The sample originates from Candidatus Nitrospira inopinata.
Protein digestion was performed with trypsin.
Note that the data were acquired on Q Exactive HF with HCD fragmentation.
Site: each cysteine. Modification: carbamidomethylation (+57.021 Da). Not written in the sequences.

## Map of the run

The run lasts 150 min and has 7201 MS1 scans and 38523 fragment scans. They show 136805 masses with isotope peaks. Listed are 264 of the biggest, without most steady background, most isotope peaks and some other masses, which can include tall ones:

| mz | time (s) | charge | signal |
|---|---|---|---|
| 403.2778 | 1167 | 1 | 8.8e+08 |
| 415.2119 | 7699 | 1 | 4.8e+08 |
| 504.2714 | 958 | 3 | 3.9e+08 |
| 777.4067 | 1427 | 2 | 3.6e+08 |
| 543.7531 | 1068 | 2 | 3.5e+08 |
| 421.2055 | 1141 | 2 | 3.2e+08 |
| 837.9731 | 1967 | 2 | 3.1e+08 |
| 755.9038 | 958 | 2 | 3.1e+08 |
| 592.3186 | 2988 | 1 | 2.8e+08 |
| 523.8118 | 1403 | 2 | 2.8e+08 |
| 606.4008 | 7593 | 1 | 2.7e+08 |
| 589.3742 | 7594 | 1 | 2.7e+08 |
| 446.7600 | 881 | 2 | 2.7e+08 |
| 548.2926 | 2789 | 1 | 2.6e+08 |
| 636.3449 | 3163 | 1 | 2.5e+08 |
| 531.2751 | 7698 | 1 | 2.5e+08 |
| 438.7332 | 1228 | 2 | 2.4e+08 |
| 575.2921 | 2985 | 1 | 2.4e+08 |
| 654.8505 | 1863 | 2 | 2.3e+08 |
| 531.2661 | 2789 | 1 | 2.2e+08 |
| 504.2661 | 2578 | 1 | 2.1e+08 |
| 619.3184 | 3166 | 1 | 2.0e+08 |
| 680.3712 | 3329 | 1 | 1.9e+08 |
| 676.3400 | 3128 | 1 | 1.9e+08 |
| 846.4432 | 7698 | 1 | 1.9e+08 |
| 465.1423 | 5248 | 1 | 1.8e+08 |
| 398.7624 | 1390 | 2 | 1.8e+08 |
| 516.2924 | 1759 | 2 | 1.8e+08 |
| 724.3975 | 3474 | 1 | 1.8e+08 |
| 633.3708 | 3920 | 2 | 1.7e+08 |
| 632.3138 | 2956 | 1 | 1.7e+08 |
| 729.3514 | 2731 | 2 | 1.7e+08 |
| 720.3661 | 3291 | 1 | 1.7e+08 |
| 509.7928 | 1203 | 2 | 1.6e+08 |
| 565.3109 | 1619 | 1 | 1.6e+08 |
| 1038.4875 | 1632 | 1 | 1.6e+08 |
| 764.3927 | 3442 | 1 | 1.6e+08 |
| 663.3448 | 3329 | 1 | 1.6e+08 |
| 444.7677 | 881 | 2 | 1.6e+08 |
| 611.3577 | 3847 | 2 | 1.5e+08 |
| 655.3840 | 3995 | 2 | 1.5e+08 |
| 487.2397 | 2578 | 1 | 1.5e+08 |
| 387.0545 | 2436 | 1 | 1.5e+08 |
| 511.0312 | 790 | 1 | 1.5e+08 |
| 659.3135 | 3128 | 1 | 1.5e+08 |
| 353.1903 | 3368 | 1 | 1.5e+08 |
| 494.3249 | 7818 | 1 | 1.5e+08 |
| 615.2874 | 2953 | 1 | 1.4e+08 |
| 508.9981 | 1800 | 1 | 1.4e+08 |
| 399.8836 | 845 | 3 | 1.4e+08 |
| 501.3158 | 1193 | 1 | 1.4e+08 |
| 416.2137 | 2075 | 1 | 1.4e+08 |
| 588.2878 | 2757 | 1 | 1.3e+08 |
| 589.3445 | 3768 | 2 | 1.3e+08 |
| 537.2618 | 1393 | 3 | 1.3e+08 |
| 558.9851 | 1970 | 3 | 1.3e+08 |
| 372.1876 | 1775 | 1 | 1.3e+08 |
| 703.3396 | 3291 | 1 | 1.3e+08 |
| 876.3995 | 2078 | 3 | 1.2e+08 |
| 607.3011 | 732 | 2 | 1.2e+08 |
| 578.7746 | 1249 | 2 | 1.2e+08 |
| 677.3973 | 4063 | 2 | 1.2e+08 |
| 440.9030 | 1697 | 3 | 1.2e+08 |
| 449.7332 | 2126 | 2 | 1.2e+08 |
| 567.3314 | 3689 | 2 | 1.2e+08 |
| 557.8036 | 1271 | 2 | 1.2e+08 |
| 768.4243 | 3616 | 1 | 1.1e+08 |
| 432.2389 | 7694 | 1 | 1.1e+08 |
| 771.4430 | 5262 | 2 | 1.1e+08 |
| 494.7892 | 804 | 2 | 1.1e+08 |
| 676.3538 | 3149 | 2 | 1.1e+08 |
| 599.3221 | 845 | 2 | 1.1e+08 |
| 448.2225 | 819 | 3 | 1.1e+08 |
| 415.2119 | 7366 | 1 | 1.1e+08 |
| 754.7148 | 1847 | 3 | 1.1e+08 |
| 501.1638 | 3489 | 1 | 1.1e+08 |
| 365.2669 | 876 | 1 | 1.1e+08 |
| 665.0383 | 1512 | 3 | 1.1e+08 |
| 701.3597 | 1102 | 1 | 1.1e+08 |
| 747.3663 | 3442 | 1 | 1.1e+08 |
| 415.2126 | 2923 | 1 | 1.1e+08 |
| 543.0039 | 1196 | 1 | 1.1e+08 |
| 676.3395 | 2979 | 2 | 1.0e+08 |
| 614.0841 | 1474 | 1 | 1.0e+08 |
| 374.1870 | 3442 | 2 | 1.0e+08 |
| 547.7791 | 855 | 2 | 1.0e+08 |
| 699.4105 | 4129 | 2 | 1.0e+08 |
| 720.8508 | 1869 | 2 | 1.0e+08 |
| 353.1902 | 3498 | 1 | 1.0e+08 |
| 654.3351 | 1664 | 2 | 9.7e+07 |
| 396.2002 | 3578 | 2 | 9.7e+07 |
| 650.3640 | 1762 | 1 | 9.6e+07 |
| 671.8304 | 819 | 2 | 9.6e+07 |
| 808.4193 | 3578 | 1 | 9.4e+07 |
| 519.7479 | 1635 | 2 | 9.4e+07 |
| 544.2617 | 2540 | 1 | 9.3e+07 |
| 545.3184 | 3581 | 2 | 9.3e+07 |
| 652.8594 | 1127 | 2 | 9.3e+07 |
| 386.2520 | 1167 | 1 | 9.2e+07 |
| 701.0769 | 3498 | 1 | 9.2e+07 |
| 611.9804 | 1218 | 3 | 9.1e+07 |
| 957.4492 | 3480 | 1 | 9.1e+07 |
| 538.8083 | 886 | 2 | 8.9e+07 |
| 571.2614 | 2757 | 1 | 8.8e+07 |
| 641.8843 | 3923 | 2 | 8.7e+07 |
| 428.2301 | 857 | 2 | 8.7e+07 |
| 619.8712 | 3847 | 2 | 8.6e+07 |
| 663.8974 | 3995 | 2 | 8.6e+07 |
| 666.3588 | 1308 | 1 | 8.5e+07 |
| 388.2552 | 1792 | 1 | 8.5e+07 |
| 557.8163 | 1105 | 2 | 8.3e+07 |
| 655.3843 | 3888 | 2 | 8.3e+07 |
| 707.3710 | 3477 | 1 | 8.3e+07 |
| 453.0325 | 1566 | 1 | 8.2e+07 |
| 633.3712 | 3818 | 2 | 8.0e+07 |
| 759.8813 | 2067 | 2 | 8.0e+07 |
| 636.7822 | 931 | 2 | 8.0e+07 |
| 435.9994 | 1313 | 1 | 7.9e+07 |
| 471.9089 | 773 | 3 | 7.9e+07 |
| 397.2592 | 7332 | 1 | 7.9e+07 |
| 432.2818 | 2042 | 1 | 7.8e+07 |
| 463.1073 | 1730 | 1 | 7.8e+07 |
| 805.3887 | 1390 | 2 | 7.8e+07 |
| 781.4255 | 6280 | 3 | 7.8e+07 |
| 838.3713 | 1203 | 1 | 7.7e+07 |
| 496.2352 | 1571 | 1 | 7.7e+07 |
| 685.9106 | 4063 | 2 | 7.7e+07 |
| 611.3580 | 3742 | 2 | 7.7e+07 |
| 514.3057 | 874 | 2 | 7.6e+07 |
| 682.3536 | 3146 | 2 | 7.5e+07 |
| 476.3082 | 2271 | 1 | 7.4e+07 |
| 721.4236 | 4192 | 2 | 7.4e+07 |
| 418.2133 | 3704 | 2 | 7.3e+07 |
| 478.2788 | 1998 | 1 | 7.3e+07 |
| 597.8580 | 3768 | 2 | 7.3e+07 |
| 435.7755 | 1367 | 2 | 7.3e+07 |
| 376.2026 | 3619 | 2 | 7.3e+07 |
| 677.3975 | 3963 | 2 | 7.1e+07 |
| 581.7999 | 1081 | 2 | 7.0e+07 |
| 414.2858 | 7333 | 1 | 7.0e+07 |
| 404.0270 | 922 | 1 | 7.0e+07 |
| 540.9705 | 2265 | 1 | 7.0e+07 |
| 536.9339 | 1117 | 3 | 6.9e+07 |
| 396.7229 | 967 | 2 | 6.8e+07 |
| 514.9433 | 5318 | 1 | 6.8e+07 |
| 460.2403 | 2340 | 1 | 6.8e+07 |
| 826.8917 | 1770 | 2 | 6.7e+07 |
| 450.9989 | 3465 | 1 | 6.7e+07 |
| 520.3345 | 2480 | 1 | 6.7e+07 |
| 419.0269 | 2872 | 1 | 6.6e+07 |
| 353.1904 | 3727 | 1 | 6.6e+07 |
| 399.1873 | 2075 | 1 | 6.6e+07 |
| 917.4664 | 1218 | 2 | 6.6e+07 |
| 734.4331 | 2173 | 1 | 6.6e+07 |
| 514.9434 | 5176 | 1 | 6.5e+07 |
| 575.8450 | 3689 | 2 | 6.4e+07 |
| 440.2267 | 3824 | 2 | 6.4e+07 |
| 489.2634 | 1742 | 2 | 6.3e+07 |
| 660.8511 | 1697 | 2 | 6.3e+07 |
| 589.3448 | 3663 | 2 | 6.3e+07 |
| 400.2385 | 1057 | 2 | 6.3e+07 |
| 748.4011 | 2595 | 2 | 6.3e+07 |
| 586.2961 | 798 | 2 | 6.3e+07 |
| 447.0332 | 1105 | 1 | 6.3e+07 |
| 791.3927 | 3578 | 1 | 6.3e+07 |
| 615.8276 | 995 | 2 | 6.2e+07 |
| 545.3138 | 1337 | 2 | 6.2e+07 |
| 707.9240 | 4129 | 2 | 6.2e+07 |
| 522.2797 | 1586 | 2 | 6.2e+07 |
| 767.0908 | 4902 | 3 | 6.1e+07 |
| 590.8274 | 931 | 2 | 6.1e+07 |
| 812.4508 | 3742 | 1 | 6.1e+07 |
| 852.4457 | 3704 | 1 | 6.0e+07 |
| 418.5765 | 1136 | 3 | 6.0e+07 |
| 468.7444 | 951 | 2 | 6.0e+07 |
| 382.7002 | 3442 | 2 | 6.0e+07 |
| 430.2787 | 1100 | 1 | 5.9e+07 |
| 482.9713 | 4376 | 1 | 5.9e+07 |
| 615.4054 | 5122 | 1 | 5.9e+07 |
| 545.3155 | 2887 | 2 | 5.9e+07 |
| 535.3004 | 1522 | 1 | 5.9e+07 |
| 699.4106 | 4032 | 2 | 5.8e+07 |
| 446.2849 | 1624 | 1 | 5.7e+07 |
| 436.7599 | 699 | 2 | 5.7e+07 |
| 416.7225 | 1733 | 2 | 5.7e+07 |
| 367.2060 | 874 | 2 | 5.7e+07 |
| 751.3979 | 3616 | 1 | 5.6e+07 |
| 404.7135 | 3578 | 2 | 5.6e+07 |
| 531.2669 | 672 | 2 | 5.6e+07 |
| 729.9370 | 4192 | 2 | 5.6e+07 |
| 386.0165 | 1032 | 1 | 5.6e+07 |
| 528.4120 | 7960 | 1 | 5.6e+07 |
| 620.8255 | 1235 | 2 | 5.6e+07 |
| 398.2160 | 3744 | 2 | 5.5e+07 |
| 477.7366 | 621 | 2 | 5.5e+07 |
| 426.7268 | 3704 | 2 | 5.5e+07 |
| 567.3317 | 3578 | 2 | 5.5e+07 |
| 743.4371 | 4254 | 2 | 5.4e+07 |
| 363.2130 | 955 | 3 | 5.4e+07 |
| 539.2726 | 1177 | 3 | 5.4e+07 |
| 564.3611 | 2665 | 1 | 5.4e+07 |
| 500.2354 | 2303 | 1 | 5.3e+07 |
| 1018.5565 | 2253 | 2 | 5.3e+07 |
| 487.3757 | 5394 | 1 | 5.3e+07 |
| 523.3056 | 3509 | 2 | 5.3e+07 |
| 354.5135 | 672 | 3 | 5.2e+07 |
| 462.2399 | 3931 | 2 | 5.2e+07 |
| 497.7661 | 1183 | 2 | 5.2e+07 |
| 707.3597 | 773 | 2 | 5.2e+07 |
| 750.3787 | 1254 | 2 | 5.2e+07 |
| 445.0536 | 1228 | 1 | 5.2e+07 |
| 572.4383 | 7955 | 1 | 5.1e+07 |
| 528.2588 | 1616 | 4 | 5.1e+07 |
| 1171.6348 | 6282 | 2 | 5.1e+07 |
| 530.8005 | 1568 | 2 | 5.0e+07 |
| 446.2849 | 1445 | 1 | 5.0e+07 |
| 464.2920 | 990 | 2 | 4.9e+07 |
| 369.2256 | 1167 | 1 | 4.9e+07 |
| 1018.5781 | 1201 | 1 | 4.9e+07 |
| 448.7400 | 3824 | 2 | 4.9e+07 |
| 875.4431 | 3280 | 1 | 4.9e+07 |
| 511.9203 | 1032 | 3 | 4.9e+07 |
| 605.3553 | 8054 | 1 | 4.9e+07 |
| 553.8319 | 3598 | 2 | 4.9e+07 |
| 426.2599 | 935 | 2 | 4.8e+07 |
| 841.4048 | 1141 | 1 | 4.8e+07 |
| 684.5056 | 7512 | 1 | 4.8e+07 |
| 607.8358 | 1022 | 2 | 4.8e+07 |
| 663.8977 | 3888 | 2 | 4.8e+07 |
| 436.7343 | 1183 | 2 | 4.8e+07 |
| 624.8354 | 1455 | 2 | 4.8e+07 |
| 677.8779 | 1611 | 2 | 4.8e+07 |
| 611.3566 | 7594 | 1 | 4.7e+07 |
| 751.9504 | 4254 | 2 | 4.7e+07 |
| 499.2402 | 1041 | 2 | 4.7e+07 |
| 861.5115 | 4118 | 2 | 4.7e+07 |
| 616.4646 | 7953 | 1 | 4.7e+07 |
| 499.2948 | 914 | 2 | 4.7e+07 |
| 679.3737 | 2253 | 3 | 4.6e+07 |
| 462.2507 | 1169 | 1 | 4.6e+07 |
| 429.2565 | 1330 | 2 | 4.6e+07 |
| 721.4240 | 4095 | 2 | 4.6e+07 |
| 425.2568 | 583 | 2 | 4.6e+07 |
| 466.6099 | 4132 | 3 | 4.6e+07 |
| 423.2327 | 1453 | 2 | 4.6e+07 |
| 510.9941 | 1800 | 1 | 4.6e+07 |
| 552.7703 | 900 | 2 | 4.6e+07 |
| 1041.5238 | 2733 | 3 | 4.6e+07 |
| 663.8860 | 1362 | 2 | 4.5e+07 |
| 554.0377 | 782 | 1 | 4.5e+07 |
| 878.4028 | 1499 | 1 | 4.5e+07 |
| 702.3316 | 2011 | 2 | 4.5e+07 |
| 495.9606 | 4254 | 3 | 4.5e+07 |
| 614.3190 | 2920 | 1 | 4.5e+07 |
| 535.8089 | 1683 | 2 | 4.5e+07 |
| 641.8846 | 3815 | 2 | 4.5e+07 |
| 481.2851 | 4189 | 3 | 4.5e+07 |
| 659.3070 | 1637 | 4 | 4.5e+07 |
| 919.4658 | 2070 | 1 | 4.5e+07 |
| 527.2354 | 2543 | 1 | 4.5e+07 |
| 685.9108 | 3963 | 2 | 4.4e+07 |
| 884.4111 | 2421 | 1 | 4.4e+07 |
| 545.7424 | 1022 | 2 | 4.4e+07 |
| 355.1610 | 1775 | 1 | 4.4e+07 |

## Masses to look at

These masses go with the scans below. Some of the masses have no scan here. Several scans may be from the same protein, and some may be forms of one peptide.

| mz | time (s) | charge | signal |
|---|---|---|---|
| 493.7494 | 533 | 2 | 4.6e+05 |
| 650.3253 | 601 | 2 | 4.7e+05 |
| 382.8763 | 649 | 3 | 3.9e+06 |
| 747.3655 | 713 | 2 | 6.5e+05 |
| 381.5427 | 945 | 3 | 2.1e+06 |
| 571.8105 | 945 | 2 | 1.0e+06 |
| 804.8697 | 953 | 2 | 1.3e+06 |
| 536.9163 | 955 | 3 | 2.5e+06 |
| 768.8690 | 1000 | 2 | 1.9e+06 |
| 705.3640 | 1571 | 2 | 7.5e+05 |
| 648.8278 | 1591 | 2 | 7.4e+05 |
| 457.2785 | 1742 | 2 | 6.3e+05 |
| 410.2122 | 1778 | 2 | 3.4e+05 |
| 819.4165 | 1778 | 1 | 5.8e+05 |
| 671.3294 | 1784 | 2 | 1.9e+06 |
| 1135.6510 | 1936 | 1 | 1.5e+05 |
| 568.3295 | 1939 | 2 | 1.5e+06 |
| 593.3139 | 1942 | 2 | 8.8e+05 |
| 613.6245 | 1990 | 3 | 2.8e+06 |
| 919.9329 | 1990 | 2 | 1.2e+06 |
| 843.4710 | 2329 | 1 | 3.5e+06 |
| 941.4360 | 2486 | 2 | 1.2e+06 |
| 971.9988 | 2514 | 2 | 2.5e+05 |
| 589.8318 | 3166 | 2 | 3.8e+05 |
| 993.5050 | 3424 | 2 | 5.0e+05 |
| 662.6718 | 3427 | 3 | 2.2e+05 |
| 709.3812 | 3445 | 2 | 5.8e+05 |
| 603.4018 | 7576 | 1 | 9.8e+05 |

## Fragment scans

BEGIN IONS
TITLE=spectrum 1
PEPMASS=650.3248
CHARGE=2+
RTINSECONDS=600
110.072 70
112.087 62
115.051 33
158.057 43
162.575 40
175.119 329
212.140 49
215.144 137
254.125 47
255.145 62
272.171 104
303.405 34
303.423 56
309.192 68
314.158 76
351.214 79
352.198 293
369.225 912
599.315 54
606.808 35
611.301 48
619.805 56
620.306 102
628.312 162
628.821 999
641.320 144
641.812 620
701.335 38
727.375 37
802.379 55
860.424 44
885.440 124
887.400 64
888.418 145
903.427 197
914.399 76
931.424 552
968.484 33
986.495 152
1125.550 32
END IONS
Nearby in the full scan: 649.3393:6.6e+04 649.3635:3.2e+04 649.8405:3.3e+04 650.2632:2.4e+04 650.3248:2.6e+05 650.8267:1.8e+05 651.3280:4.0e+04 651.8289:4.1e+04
Proposed peptide: [Carbamyl]-NRTGTQTEPPR
Assignment confidence: 85%
Source protein: Uncharacterized protein (NITINOP_3230, A0A0S4KY77, Candidatus Nitrospira)
Interpreted peaks:
- 112.087: immonium R-NH3
- 158.057: b1
- 175.119: y1
- 255.145: y2-NH3
- 272.171: y2
- 314.158: b2
- 351.214: y3-H2O
- 352.198: y3-NH3
- 369.225: y3
- 599.315: y5
- 641.320: precursor-H2O(2+)
- 641.812: precursor-NH3(2+)
- 701.335: b6
- 727.375: y6
- 802.379: b7
- 885.440: y8
- 903.427: a8
- 914.399: b8-NH3
- 931.424: b8
- 968.484: y9-H2O
- 986.495: y9

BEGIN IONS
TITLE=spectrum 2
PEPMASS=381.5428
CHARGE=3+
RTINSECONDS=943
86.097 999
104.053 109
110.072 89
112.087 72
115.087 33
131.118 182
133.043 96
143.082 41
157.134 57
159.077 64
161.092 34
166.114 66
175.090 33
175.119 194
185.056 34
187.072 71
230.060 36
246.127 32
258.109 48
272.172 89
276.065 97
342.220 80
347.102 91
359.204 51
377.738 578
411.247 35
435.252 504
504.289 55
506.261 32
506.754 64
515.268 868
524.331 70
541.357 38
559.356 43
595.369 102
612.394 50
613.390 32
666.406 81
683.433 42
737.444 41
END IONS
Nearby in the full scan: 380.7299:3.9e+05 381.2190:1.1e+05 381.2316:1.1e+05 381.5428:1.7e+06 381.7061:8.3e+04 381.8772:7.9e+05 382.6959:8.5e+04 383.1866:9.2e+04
Proposed peptide: LCDAAALRPR
Assignment confidence: 99%
Source protein: 2-methylcitrate dehydratase (prpD, A0A0S4KNH1, Candidatus Nitrospira)
Interpreted peaks:
- 86.097: immonium L/I
- 112.087: immonium R-NH3
- 115.087: internal AA-CO
- 133.043: immonium C(cam)
- 143.082: internal AA
- 159.077: internal DA-CO
- 175.119: y1
- 187.072: internal DA
- 246.127: a2
- 258.109: internal DAA
- 272.172: y2
- 276.065: internal CD
- 342.220: y6(2+)
- 347.102: internal CDA
- 377.738: y7(2+)
- 411.247: y3-NH3
- 435.252: y8(2+)
- 506.261: y9-H2O(2+)
- 506.754: y9-NH3(2+)
- 515.268: y9(2+)
- 524.331: y4-NH3
- 541.357: y4
- 595.369: y5-NH3
- 612.394: y5
- 666.406: y6-NH3
- 683.433: y6
- 737.444: y7-NH3

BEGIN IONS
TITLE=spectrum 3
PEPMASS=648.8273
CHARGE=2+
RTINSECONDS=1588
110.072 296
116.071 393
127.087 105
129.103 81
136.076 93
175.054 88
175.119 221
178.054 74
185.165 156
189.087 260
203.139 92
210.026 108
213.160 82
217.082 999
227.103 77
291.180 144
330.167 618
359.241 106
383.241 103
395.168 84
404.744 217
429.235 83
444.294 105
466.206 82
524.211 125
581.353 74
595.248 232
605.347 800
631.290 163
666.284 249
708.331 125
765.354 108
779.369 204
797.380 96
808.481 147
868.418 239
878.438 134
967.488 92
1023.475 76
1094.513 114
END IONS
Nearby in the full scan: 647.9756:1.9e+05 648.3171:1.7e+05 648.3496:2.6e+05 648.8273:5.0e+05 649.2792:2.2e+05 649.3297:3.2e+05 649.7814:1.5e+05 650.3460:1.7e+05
Proposed peptide: SELVAAEGHEALA
Assignment confidence: 99%
Source protein: 2-methylcitrate dehydratase (prpD, A0A0S4KNH1, Candidatus Nitrospira)
Interpreted peaks:
- 110.072: immonium H
- 185.165: internal LV-CO
- 189.087: a2
- 203.139: y2
- 213.160: internal LV
- 217.082: b2
- 330.167: b3
- 395.168: internal AEGH
- 429.235: b4
- 708.331: y7-H2O
- 779.369: y8-H2O
- 797.380: y8
- 868.418: y9
- 967.488: y10
- 1023.475: b10
- 1094.513: b11

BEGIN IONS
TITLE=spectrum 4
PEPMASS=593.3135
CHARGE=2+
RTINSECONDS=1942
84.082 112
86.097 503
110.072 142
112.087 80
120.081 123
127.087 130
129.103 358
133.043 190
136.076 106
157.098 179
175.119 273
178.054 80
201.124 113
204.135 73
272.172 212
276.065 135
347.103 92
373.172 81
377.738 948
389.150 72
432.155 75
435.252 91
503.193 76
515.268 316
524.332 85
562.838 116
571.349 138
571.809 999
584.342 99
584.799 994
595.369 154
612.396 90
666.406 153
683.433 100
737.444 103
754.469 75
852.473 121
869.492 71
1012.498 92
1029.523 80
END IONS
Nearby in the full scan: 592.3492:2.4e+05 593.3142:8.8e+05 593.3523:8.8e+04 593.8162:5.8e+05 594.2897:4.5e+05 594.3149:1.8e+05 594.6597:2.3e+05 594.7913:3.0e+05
Compared with scan 2, this peptide measures about 43.01 Da heavier. Recurring here: that scan's y1, y2, y5, y6, y7(2+), y8(2+) and y9(2+).
Proposed peptide: [Carbamyl]-LCDAAALRPR
Assignment confidence: 90%
Source protein: 2-methylcitrate dehydratase (prpD, A0A0S4KNH1, Candidatus Nitrospira)
Interpreted peaks:
- 86.097: immonium L/I
- 112.087: immonium R-NH3
- 129.103: a1
- 133.043: immonium C(cam)
- 157.098: b1
- 175.119: y1
- 272.172: y2
- 276.065: internal CD
- 347.103: internal CDA
- 377.738: y7(2+)
- 432.155: b3
- 435.252: y8(2+)
- 503.193: b4
- 515.268: y9(2+)
- 524.332: y4-NH3
- 584.799: precursor-NH3(2+)
- 595.369: y5-NH3
- 612.396: y5
- 666.406: y6-NH3
- 683.433: y6
- 737.444: y7-NH3
- 754.469: y7
- 852.473: y8-NH3
- 869.492: y8
- 1012.498: y9-NH3
- 1029.523: y9

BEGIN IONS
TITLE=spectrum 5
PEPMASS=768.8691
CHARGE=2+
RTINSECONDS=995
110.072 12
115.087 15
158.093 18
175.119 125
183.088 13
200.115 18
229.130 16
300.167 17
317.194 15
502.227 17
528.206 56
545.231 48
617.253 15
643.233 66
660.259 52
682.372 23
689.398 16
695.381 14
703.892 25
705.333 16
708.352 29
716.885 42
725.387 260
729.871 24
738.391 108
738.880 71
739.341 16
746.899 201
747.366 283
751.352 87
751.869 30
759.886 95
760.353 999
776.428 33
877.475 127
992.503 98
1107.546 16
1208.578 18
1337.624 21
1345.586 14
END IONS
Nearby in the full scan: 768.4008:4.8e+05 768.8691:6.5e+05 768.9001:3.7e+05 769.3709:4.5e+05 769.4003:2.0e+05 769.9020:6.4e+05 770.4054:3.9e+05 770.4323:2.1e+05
Proposed peptide: [Carbamyl]-RETDDTSSATLAAR
Assignment confidence: 90%
Source protein: 2-methylcitrate dehydratase (prpD, A0A0S4KNH1, Candidatus Nitrospira)
Interpreted peaks:
- 158.093: y1-NH3
- 175.119: y1
- 200.115: b1
- 229.130: y2-NH3
- 300.167: y3-NH3
- 317.194: y3
- 528.206: b4-NH3
- 545.231: b4
- 643.233: b5-NH3
- 660.259: b5
- 689.398: y7
- 760.353: precursor-NH3(2+)
- 776.428: y8
- 877.475: y9
- 992.503: y10
- 1208.578: y12
- 1337.624: y13
- 1345.586: b13-NH3

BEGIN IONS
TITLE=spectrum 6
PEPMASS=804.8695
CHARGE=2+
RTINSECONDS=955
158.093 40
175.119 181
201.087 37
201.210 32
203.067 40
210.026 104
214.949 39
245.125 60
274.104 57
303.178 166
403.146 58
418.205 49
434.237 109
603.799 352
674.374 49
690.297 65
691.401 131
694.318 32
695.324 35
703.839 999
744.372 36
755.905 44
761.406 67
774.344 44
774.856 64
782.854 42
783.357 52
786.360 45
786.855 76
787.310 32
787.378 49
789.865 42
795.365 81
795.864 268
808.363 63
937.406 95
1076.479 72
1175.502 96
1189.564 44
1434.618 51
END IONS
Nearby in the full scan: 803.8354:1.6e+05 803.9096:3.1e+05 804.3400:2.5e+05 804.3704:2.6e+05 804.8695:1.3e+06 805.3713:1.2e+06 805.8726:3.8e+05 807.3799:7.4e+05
Proposed peptide: SDAELRENMETASR
Assignment confidence: 99%
Source protein: Pyruvate carboxylase, subunit A (pycA, A0A0S4KVI3, Candidatus Nitrospira)
Interpreted peaks:
- 158.093: y1-NH3
- 175.119: y1
- 201.087: internal AE
- 203.067: b2
- 245.125: y2-NH3
- 274.104: b3
- 403.146: b4
- 434.237: y4
- 603.799: y10(2+)
- 694.318: y6
- 695.324: y12-NH3(2+)
- 703.839: y12(2+)
- 783.357: b7-H2O
- 795.864: precursor-H2O(2+)
- 808.363: y7
- 937.406: y8
- 1076.479: y9-NH3
- 1175.502: b10
- 1189.564: y10-NH3
- 1434.618: b13

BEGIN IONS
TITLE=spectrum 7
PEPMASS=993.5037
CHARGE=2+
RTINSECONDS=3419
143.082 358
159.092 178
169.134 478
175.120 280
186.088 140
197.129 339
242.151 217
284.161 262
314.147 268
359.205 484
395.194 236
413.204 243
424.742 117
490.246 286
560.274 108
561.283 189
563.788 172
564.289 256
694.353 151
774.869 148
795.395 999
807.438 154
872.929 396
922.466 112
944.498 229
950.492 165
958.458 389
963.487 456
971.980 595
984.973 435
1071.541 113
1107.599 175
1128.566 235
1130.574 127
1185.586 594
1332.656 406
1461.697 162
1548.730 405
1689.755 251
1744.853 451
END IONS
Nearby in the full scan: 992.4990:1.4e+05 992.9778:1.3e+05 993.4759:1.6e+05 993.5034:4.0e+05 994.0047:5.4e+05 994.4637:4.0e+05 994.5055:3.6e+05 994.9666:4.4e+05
Proposed peptide: [Carbamyl]-VVPVSEFGGLYPHAMPSR
Assignment confidence: 90%
Source protein: 2-methylcitrate dehydratase (prpD, A0A0S4KNH1, Candidatus Nitrospira)
Interpreted peaks:
- 143.082: b1
- 169.134: internal VP-CO
- 175.120: y1
- 197.129: internal VP
- 242.151: b2
- 284.161: internal PVS
- 359.205: y3
- 413.204: internal PVSE
- 490.246: y4
- 560.274: internal PVSEF
- 561.283: y5
- 774.869: y14(2+)
- 795.395: y7
- 872.929: y16(2+)
- 922.466: y17(2+)
- 958.458: y8
- 1071.541: y9
- 1128.566: y10
- 1185.586: y11
- 1332.656: y12
- 1461.697: y13
- 1548.730: y14
- 1744.853: y16

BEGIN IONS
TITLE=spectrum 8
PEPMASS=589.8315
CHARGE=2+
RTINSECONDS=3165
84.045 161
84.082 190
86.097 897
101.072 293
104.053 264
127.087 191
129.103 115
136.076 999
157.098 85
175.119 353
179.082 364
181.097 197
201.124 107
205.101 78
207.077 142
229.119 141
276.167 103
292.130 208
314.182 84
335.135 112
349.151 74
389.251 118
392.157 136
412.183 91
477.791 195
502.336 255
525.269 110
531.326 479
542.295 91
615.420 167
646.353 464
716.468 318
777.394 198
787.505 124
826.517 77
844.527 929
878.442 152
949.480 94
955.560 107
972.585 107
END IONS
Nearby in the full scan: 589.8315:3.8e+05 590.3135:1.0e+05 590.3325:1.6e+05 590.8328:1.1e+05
Proposed peptide: [Carbamyl]-YQGATILLTR
Assignment confidence: 90%
Source protein: 3-isopropylmalate dehydratase small subunit (leuD, A0A0S4KR39, Candidatus Nitrospira)
Interpreted peaks:
- 84.045: immonium Q-NH3
- 86.097: immonium L/I
- 101.072: immonium Q
- 136.076: immonium Y
- 175.119: y1
- 179.082: a1
- 207.077: b1
- 276.167: y2
- 335.135: b2
- 389.251: y3
- 392.157: b3
- 477.791: y9-H2O(2+)
- 502.336: y4
- 615.420: y5
- 716.468: y6
- 787.505: y7
- 826.517: y8-H2O
- 844.527: y8
- 955.560: y9-NH3
- 972.585: y9

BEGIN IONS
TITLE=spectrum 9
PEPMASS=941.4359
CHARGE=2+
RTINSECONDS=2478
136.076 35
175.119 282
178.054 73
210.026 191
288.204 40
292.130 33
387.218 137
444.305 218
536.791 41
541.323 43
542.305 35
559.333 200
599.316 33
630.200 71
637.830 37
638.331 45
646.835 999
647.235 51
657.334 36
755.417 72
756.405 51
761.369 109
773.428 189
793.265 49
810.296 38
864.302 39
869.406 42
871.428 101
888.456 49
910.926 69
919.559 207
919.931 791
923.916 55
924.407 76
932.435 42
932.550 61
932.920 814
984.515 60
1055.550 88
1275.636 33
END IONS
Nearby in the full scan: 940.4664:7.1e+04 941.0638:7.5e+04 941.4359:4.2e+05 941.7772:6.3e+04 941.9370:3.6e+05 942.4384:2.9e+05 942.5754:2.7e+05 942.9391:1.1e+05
Proposed peptide: [Carbamyl]-TSENDGYAIDVDDLRR
Assignment confidence: 75%
Source protein: Aminotransferase (aspC, A0A0S4KWN5, Candidatus Nitrospira), if the peptide is right
Interpreted peaks:
- 136.076: immonium Y
- 175.119: y1
- 292.130: internal GYA
- 444.305: y3
- 536.791: y9(2+)
- 541.323: y4-H2O
- 542.305: y4-NH3
- 559.333: y4
- 630.200: b6-NH3
- 637.830: y11-H2O(2+)
- 638.331: y11-H2O(2+) isotope
- 646.835: y11(2+)
- 657.334: y5-NH3
- 755.417: y6-H2O
- 756.405: y6-NH3
- 761.369: y13(2+)
- 773.428: y6
- 793.265: b7-NH3
- 810.296: b7
- 864.302: b8-NH3
- 869.406: y15(2+)
- 871.428: y7-NH3
- 888.456: y7
- 932.435: precursor-H2O(2+)
- 932.920: precursor-NH3(2+)
- 984.515: y8-NH3
- 1055.550: y9-NH3
- 1275.636: y11-NH3

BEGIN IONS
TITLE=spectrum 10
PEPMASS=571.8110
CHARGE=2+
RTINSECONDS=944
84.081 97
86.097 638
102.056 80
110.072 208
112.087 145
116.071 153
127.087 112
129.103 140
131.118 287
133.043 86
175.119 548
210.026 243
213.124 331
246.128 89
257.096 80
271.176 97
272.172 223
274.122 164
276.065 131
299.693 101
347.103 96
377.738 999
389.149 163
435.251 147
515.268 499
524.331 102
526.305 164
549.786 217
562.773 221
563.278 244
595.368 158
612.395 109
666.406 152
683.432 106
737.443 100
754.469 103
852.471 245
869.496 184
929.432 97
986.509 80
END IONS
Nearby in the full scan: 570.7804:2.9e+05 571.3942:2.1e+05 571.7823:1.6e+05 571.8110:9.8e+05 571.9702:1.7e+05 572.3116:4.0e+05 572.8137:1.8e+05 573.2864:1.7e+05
Same neutral mass as scan 2, in a different charge state and at about the same time. Shared peaks include scan 2's y1, y2, y5, y6, y7(2+), y8(2+) and y9(2+).
Proposed peptide: LCDAAALRPR
Assignment confidence: 99%
Source protein: 2-methylcitrate dehydratase (prpD, A0A0S4KNH1, Candidatus Nitrospira)
Interpreted peaks:
- 86.097: immonium L/I
- 112.087: immonium R-NH3
- 133.043: immonium C(cam)
- 175.119: y1
- 246.128: a2
- 272.172: y2
- 274.122: b2
- 276.065: internal CD
- 347.103: internal CDA
- 377.738: y7(2+)
- 389.149: b3
- 435.251: y8(2+)
- 515.268: y9(2+)
- 524.331: y4-NH3
- 595.368: y5-NH3
- 612.395: y5
- 666.406: y6-NH3
- 683.432: y6
- 737.443: y7-NH3
- 754.469: y7
- 852.471: y8-NH3
- 869.496: y8

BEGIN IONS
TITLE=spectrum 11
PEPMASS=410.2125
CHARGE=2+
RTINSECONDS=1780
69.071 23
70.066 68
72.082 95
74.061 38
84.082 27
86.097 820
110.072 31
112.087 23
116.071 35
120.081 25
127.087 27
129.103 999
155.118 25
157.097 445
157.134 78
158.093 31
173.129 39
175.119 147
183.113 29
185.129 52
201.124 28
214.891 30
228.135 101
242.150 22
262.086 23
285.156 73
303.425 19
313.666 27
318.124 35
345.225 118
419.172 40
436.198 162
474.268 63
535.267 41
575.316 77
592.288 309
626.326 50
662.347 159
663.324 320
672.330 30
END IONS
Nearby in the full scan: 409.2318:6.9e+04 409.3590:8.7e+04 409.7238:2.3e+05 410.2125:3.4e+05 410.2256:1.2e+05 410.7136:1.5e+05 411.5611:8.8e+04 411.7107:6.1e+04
Proposed peptide: [Carbamyl]-IAGVTCR
Assignment confidence: 90%
Source protein: Aminotransferase (aspC, A0A0S4KWN5, Candidatus Nitrospira)
Interpreted peaks:
- 72.082: immonium V
- 74.061: immonium T
- 86.097: immonium L/I
- 112.087: immonium R-NH3
- 129.103: a1
- 157.097: b1
- 158.093: y1-NH3
- 173.129: internal VT-CO
- 175.119: y1
- 183.113: internal VT-H2O
- 201.124: internal VT
- 228.135: b2
- 262.086: internal TC
- 285.156: b3
- 318.124: y2-NH3
- 419.172: y3-NH3
- 436.198: y3
- 535.267: y4
- 592.288: y5
- 663.324: y6

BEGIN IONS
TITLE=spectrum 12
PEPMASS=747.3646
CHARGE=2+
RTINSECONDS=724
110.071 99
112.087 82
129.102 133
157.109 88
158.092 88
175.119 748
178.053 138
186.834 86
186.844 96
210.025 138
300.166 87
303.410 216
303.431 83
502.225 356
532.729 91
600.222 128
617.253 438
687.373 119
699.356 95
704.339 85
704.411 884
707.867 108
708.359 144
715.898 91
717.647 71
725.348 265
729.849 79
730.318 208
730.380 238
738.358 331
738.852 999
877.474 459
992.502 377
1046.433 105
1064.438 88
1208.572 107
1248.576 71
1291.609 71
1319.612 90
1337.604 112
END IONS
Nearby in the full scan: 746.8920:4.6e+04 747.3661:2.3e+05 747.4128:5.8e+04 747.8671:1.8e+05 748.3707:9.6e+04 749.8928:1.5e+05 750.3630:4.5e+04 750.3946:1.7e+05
Against scan 5, the neutral mass is about 43.01 Da lighter. Recurring here: scan 5's y1, y9, y10, y12 and y13. Shifted by that mass: scan 5's b4 to 502.225, b5 to 617.253.
Proposed peptide: RETDDTSSATLAAR
Assignment confidence: 95%
Source protein: 2-methylcitrate dehydratase (prpD, A0A0S4KNH1, Candidatus Nitrospira)
Interpreted peaks:
- 112.087: immonium R-NH3
- 157.109: y1-H2O
- 158.092: y1-NH3
- 175.119: y1
- 300.166: y3-NH3
- 502.225: b4
- 532.729: b10(2+)
- 600.222: b5-NH3
- 617.253: b5
- 738.358: precursor-H2O(2+)
- 738.852: precursor-NH3(2+)
- 877.474: y9
- 992.502: y10
- 1046.433: b10-H2O
- 1064.438: b10
- 1208.572: y12
- 1248.576: b12
- 1291.609: a13
- 1319.612: b13
- 1337.604: y13

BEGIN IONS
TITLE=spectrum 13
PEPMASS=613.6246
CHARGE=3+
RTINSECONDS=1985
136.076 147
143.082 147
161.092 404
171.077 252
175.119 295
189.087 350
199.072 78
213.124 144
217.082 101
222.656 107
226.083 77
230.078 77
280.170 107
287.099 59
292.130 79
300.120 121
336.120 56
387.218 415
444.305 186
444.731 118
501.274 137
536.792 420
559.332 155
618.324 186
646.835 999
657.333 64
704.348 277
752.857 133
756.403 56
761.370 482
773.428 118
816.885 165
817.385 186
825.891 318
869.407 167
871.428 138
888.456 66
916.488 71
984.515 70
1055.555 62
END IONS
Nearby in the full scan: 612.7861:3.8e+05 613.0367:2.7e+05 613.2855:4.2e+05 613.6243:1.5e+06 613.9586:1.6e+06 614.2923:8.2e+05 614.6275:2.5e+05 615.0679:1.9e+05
Proposed peptide: TSENDGYAIDVDDLRR
Assignment confidence: 99%
Source protein: Aminotransferase (aspC, A0A0S4KWN5, Candidatus Nitrospira)
Interpreted peaks:
- 136.076: immonium Y
- 161.092: a2
- 171.077: b2-H2O
- 175.119: y1
- 189.087: b2
- 199.072: internal SE-H2O
- 217.082: internal SE
- 222.656: y3(2+)
- 230.078: internal ND
- 280.170: y4(2+)
- 287.099: internal NDG
- 292.130: internal GYA
- 300.120: b3-H2O
- 336.120: internal DGY
- 387.218: y6(2+)
- 444.305: y3
- 444.731: y7(2+)
- 501.274: y8(2+)
- 536.792: y9(2+)
- 559.332: y4
- 618.324: y10(2+)
- 646.835: y11(2+)
- 657.333: y5-NH3
- 704.348: y12(2+)
- 752.857: y13-NH3(2+)
- 756.403: y6-NH3
- 761.370: y13(2+)
- 773.428: y6
- 816.885: y14-H2O(2+)
- 817.385: y14-NH3(2+)
- 825.891: y14(2+)
- 869.407: y15(2+)
- 871.428: y7-NH3
- 888.456: y7
- 984.515: y8-NH3
- 1055.555: y9-NH3

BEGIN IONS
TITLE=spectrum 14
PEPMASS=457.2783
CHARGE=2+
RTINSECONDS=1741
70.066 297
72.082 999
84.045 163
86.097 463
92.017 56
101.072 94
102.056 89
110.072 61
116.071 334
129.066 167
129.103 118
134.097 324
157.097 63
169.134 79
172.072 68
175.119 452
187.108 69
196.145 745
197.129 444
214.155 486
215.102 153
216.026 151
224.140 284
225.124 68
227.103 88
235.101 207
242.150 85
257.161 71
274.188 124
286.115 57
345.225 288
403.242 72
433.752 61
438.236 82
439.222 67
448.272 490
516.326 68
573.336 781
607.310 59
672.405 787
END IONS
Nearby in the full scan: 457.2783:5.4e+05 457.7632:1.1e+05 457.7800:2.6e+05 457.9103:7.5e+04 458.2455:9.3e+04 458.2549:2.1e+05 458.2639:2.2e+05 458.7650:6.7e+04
Proposed peptide: QIVDLAVR
Assignment confidence: 98%
Source protein: Pyruvate carboxylase, subunit A (pycA, A0A0S4KVI3, Candidatus Nitrospira)
Interpreted peaks:
- 72.082: immonium V
- 84.045: immonium Q-NH3
- 86.097: immonium L/I
- 101.072: a1
- 175.119: y1
- 187.108: internal VD-CO
- 214.155: a2
- 215.102: internal VD
- 224.140: b2-H2O
- 225.124: b2-NH3
- 242.150: b2
- 257.161: y2-NH3
- 274.188: y2
- 345.225: y3
- 438.236: b4-H2O
- 439.222: b4-NH3
- 448.272: precursor-H2O(2+)
- 573.336: y5
- 672.405: y6

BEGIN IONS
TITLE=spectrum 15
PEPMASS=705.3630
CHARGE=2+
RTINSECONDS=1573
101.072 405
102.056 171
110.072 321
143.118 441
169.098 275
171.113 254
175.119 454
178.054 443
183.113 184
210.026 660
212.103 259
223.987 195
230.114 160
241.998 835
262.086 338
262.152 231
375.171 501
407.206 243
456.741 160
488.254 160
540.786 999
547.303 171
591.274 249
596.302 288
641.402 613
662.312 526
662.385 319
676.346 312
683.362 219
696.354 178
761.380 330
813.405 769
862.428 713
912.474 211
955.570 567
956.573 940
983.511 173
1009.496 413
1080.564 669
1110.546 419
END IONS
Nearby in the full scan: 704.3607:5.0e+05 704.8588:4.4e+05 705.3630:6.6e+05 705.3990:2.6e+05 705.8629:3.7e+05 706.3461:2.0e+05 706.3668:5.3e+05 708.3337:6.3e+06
Proposed peptide: LSEPAVHELMQR
Assignment confidence: 90%
Source protein: 2-methylcitrate dehydratase (prpD, A0A0S4KNH1, Candidatus Nitrospira)
Interpreted peaks:
- 101.072: immonium Q
- 102.056: immonium E
- 110.072: immonium H
- 175.119: y1
- 183.113: b2-H2O
- 407.206: y6(2+)
- 456.741: y7(2+)
- 540.786: y9(2+)
- 547.303: y4
- 596.302: y10-H2O(2+)
- 676.346: y5
- 696.354: precursor-H2O(2+)
- 813.405: y6
- 912.474: y7
- 983.511: y8
- 1080.564: y9

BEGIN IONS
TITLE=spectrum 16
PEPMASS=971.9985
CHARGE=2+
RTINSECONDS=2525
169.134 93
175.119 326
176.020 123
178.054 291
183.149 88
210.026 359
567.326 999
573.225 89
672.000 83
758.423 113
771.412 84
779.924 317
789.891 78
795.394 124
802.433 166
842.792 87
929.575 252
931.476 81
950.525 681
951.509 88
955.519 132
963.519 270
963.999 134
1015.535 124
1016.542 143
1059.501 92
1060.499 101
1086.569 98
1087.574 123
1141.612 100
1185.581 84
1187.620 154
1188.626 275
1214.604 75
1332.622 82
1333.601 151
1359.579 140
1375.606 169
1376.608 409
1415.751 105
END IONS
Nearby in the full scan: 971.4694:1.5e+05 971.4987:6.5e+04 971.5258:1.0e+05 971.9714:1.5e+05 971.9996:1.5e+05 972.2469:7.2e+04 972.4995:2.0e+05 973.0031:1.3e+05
Against scan 7, this peptide measures about 43.01 Da lighter. Recurring here: scan 7's y1, y7 and y11.
Proposed peptide: VVPVSEFGGLYPHAMPSR
Assignment confidence: 60%
Source protein: 2-methylcitrate dehydratase (prpD, A0A0S4KNH1, Candidatus Nitrospira), if the peptide is right
Interpreted peaks:
- 175.119: y1
- 758.423: b7
- 795.394: y7
- 1185.581: y11

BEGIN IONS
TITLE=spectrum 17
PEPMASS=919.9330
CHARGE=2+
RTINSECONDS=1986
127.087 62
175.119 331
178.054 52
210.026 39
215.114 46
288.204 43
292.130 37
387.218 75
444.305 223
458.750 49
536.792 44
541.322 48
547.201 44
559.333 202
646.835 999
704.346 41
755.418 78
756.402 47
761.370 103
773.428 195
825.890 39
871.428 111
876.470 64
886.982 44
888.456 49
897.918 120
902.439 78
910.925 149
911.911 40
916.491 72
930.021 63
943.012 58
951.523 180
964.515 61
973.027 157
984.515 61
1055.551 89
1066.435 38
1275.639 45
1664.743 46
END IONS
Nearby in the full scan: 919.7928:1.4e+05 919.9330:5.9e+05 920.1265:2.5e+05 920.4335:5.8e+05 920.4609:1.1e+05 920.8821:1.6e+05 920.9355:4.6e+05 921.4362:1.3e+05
The same neutral mass as scan 13, in a different charge state and at about the same time. Recurring here: that scan's y4, y6, y7, y9(2+), y11(2+), y12(2+), y13(2+) and y14(2+).
Proposed peptide: TSENDGYAIDVDDLRR
Assignment confidence: 99%
Source protein: Aminotransferase (aspC, A0A0S4KWN5, Candidatus Nitrospira)
Interpreted peaks:
- 175.119: y1
- 292.130: internal GYA
- 444.305: y3
- 536.792: y9(2+)
- 541.322: y4-H2O
- 547.201: b5
- 559.333: y4
- 646.835: y11(2+)
- 704.346: y12(2+)
- 755.418: y6-H2O
- 756.402: y6-NH3
- 761.370: y13(2+)
- 773.428: y6
- 825.890: y14(2+)
- 871.428: y7-NH3
- 888.456: y7
- 910.925: precursor-H2O(2+)
- 984.515: y8-NH3
- 1055.551: y9-NH3
- 1066.435: b10
- 1275.639: y11-NH3
- 1664.743: b15

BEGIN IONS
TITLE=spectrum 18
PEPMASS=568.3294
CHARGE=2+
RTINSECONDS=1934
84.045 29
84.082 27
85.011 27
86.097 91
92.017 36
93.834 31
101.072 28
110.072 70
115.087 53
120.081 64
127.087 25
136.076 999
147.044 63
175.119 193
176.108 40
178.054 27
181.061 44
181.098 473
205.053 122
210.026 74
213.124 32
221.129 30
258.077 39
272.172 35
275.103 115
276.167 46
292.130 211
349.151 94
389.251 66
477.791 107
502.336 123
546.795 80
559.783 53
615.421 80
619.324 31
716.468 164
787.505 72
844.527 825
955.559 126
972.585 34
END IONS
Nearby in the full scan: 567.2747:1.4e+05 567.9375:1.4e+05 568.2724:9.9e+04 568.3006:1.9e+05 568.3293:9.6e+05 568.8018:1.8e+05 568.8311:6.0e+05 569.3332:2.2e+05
Compared with scan 8, the neutral mass is about 43.00 Da lighter. The peaks in common include scan 8's y2, y3, y4, y5, y6, y7, y8 and y9. Shifted by that mass: that scan's b2 to 292.130, b3 to 349.151.
Proposed peptide: YQGATILLTR
Assignment confidence: 99%
Source protein: 3-isopropylmalate dehydratase small subunit (leuD, A0A0S4KR39, Candidatus Nitrospira)
Interpreted peaks:
- 84.045: immonium Q-NH3
- 86.097: immonium L/I
- 101.072: immonium Q
- 136.076: immonium Y
- 175.119: y1
- 275.103: b2-NH3
- 276.167: y2
- 292.130: b2
- 349.151: b3
- 389.251: y3
- 477.791: y9-H2O(2+)
- 502.336: y4
- 615.421: y5
- 716.468: y6
- 787.505: y7
- 844.527: y8
- 955.559: y9-NH3
- 972.585: y9

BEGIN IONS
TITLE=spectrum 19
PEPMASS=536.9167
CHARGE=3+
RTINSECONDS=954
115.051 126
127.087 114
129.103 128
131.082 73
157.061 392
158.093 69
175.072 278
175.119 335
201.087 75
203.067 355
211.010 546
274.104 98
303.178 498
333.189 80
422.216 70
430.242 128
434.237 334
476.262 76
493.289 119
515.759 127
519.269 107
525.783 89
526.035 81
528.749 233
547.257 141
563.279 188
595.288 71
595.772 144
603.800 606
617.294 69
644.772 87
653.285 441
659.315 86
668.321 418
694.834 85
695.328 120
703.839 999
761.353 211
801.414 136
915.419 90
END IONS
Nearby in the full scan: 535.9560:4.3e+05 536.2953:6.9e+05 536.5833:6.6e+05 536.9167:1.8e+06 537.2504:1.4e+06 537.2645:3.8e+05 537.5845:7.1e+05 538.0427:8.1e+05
The same neutral mass as scan 6, at another charge and at about the same time. Shared peaks include that scan's b2, b3, y1, y4, y10(2+) and y12(2+).
Proposed peptide: SDAELRENMETASR
Assignment confidence: 99%
Source protein: Pyruvate carboxylase, subunit A (pycA, A0A0S4KVI3, Candidatus Nitrospira)
Interpreted peaks:
- 158.093: y1-NH3
- 175.072: a2
- 175.119: y1
- 201.087: internal AE
- 203.067: b2
- 274.104: b3
- 333.189: y3
- 434.237: y4
- 547.257: y9(2+)
- 563.279: y5
- 595.288: y10-NH3(2+)
- 603.800: y10(2+)
- 659.315: y11-H2O(2+)
- 668.321: y11(2+)
- 694.834: y12-H2O(2+)
- 695.328: y12-NH3(2+)
- 703.839: y12(2+)
- 761.353: y13(2+)
- 915.419: b8

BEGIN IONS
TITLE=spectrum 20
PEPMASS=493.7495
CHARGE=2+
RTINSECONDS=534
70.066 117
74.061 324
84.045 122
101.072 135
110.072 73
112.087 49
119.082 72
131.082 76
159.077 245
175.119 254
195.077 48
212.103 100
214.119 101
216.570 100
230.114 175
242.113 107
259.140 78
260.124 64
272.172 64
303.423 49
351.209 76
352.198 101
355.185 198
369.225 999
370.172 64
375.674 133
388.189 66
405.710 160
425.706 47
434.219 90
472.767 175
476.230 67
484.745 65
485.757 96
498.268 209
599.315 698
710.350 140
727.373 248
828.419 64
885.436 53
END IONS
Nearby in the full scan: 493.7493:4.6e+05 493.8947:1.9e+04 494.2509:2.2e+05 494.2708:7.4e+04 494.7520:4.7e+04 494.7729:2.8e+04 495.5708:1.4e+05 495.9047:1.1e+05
Compared with scan 1, the neutral mass is about 313.15 Da lighter. Shared peaks include scan 1's y1, y2, y3, y5, y6 and y8.
Proposed peptide: TGTQTEPPR
Assignment confidence: 99%
Source protein: Uncharacterized protein (NITINOP_3230, A0A0S4KY77, Candidatus Nitrospira)
Interpreted peaks:
- 70.066: immonium P
- 74.061: a1
- 84.045: immonium E-H2O
- 101.072: immonium Q
- 112.087: immonium R-NH3
- 131.082: a2
- 159.077: b2
- 175.119: y1
- 212.103: internal TQ-H2O
- 230.114: internal TQ
- 242.113: b3-H2O
- 260.124: b3
- 272.172: y2
- 352.198: y3-NH3
- 355.185: y6-H2O(2+)
- 369.225: y3
- 370.172: b4-H2O
- 405.710: y7-H2O(2+)
- 434.219: y8-H2O(2+)
- 484.745: precursor-H2O(2+)
- 498.268: y4
- 599.315: y5
- 710.350: y6-NH3
- 727.373: y6
- 828.419: y7
- 885.436: y8

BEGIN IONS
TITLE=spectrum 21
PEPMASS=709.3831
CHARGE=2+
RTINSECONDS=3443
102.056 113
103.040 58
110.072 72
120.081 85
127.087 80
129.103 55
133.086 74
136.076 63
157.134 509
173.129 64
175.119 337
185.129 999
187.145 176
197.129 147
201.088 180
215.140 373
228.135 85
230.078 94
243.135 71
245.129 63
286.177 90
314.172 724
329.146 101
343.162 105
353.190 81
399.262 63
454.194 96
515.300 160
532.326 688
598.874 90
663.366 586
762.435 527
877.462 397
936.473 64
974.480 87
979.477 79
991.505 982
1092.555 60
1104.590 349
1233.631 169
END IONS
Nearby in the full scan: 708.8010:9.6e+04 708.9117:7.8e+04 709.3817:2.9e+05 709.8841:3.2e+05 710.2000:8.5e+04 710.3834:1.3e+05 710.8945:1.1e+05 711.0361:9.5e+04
Proposed peptide: LAEINDVMPFLR
Assignment confidence: 99%
Source protein: 2-methylcitrate dehydratase (prpD, A0A0S4KNH1, Candidatus Nitrospira)
Interpreted peaks:
- 102.056: immonium E
- 120.081: immonium F
- 157.134: a2
- 175.119: y1
- 185.129: b2
- 201.088: internal AE
- 215.140: internal EI-CO
- 228.135: internal IN
- 230.078: internal ND
- 243.135: internal EI
- 245.129: internal PF
- 286.177: a3
- 314.172: b3
- 329.146: internal NDV
- 343.162: internal IND
- 515.300: y4-NH3
- 532.326: y4
- 663.366: y5
- 762.435: y6
- 877.462: y7
- 974.480: y8-NH3
- 991.505: y8
- 1104.590: y9
- 1233.631: y10

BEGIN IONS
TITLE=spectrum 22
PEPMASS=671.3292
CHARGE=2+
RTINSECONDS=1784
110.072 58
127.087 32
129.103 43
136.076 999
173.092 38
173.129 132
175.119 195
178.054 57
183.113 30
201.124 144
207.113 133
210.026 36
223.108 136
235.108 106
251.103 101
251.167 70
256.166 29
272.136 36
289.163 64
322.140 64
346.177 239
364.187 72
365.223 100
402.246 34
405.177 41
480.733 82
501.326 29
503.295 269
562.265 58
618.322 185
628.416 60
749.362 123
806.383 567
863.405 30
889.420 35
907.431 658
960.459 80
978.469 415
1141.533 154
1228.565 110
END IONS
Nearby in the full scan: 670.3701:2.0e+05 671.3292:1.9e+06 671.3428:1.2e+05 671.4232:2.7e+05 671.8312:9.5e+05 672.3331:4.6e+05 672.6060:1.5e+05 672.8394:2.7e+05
Proposed peptide: LSYATGMDTINR
Assignment confidence: 99%
Source protein: Aminotransferase (aspC, A0A0S4KWN5, Candidatus Nitrospira)
Interpreted peaks:
- 136.076: immonium Y
- 173.092: internal AT
- 173.129: a2
- 175.119: y1
- 183.113: b2-H2O
- 201.124: b2
- 207.113: internal YA-CO
- 223.108: internal SY-CO
- 235.108: internal YA
- 251.103: internal SY
- 272.136: y2-NH3
- 289.163: y2
- 322.140: internal SYA
- 346.177: b3-H2O
- 364.187: b3
- 402.246: y3
- 480.733: y9-H2O(2+)
- 503.295: y4
- 562.265: y10-H2O(2+)
- 618.322: y5
- 749.362: y6
- 806.383: y7
- 889.420: y8-H2O
- 907.431: y8
- 960.459: y9-H2O
- 978.469: y9
- 1141.533: y10
- 1228.565: y11

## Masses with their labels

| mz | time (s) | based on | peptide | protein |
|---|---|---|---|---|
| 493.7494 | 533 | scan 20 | TGTQTEPPR | Uncharacterized protein (A0A0S4KY77) |
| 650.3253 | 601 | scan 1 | [Carbamyl]-NRTGTQTEPPR | Uncharacterized protein (A0A0S4KY77) |
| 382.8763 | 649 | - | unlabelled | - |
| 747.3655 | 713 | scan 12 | RETDDTSSATLAAR | prpD |
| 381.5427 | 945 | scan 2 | LCDAAALRPR | prpD |
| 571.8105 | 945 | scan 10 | LCDAAALRPR | prpD |
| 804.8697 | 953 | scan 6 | SDAELRENMETASR | pycA |
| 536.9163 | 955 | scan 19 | SDAELRENMETASR | pycA |
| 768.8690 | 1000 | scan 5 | [Carbamyl]-RETDDTSSATLAAR | prpD |
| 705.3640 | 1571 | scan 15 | LSEPAVHELMQR | prpD |
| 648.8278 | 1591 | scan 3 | SELVAAEGHEALA | prpD |
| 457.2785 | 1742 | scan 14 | QIVDLAVR | pycA |
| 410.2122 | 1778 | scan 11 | [Carbamyl]-IAGVTCR | aspC |
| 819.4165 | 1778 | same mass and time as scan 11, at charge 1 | [Carbamyl]-IAGVTCR | aspC |
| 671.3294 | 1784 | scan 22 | LSYATGMDTINR | aspC |
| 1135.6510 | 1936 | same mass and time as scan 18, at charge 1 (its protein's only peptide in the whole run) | YQGATILLTR | leuD (rests on one peptide) |
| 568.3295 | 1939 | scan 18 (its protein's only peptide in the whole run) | YQGATILLTR | leuD (rests on one peptide) |
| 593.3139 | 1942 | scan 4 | [Carbamyl]-LCDAAALRPR | prpD |
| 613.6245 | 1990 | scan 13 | TSENDGYAIDVDDLRR | aspC |
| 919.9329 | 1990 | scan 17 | TSENDGYAIDVDDLRR | aspC |
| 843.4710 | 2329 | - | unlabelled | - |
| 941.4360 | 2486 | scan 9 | [Carbamyl]-TSENDGYAIDVDDLRR (uncertain) | aspC, if the peptide is right |
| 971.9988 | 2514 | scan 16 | VVPVSEFGGLYPHAMPSR (uncertain) | prpD, if the peptide is right |
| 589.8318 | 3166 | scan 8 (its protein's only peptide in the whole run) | [Carbamyl]-YQGATILLTR | leuD (rests on one peptide) |
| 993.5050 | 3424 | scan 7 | [Carbamyl]-VVPVSEFGGLYPHAMPSR | prpD |
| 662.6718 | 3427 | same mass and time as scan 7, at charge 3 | [Carbamyl]-VVPVSEFGGLYPHAMPSR | prpD |
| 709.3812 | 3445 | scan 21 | LAEINDVMPFLR | prpD |
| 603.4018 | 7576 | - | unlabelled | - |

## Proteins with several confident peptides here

- Scans 1 and 20: 2 peptides of Uncharacterized protein (NITINOP_3230, A0A0S4KY77, Candidatus Nitrospira). These scans cover residues 66-76 of its 76 residues.
- Scans 2, 3, 4, 5, 7, 10, 12, 15 and 21: 6 peptides of 2-methylcitrate dehydratase (prpD, A0A0S4KNH1, Candidatus Nitrospira). These scans cover residues 6-19, 150-159, 301-313, 372-383, 386-403 and 464-475 of its 479 residues. Scan 16 may belong here too.
- Scans 6, 14 and 19: 2 peptides of Pyruvate carboxylase, subunit A (pycA, A0A0S4KVI3, Candidatus Nitrospira). These scans cover residues 78-85 and 186-199 of its 486 residues.
- Scans 11, 13, 17 and 22: 3 peptides of Aminotransferase (aspC, A0A0S4KWN5, Candidatus Nitrospira). These scans cover residues 143-158, 310-316 and 373-384 of its 398 residues. Scan 9 may belong here too.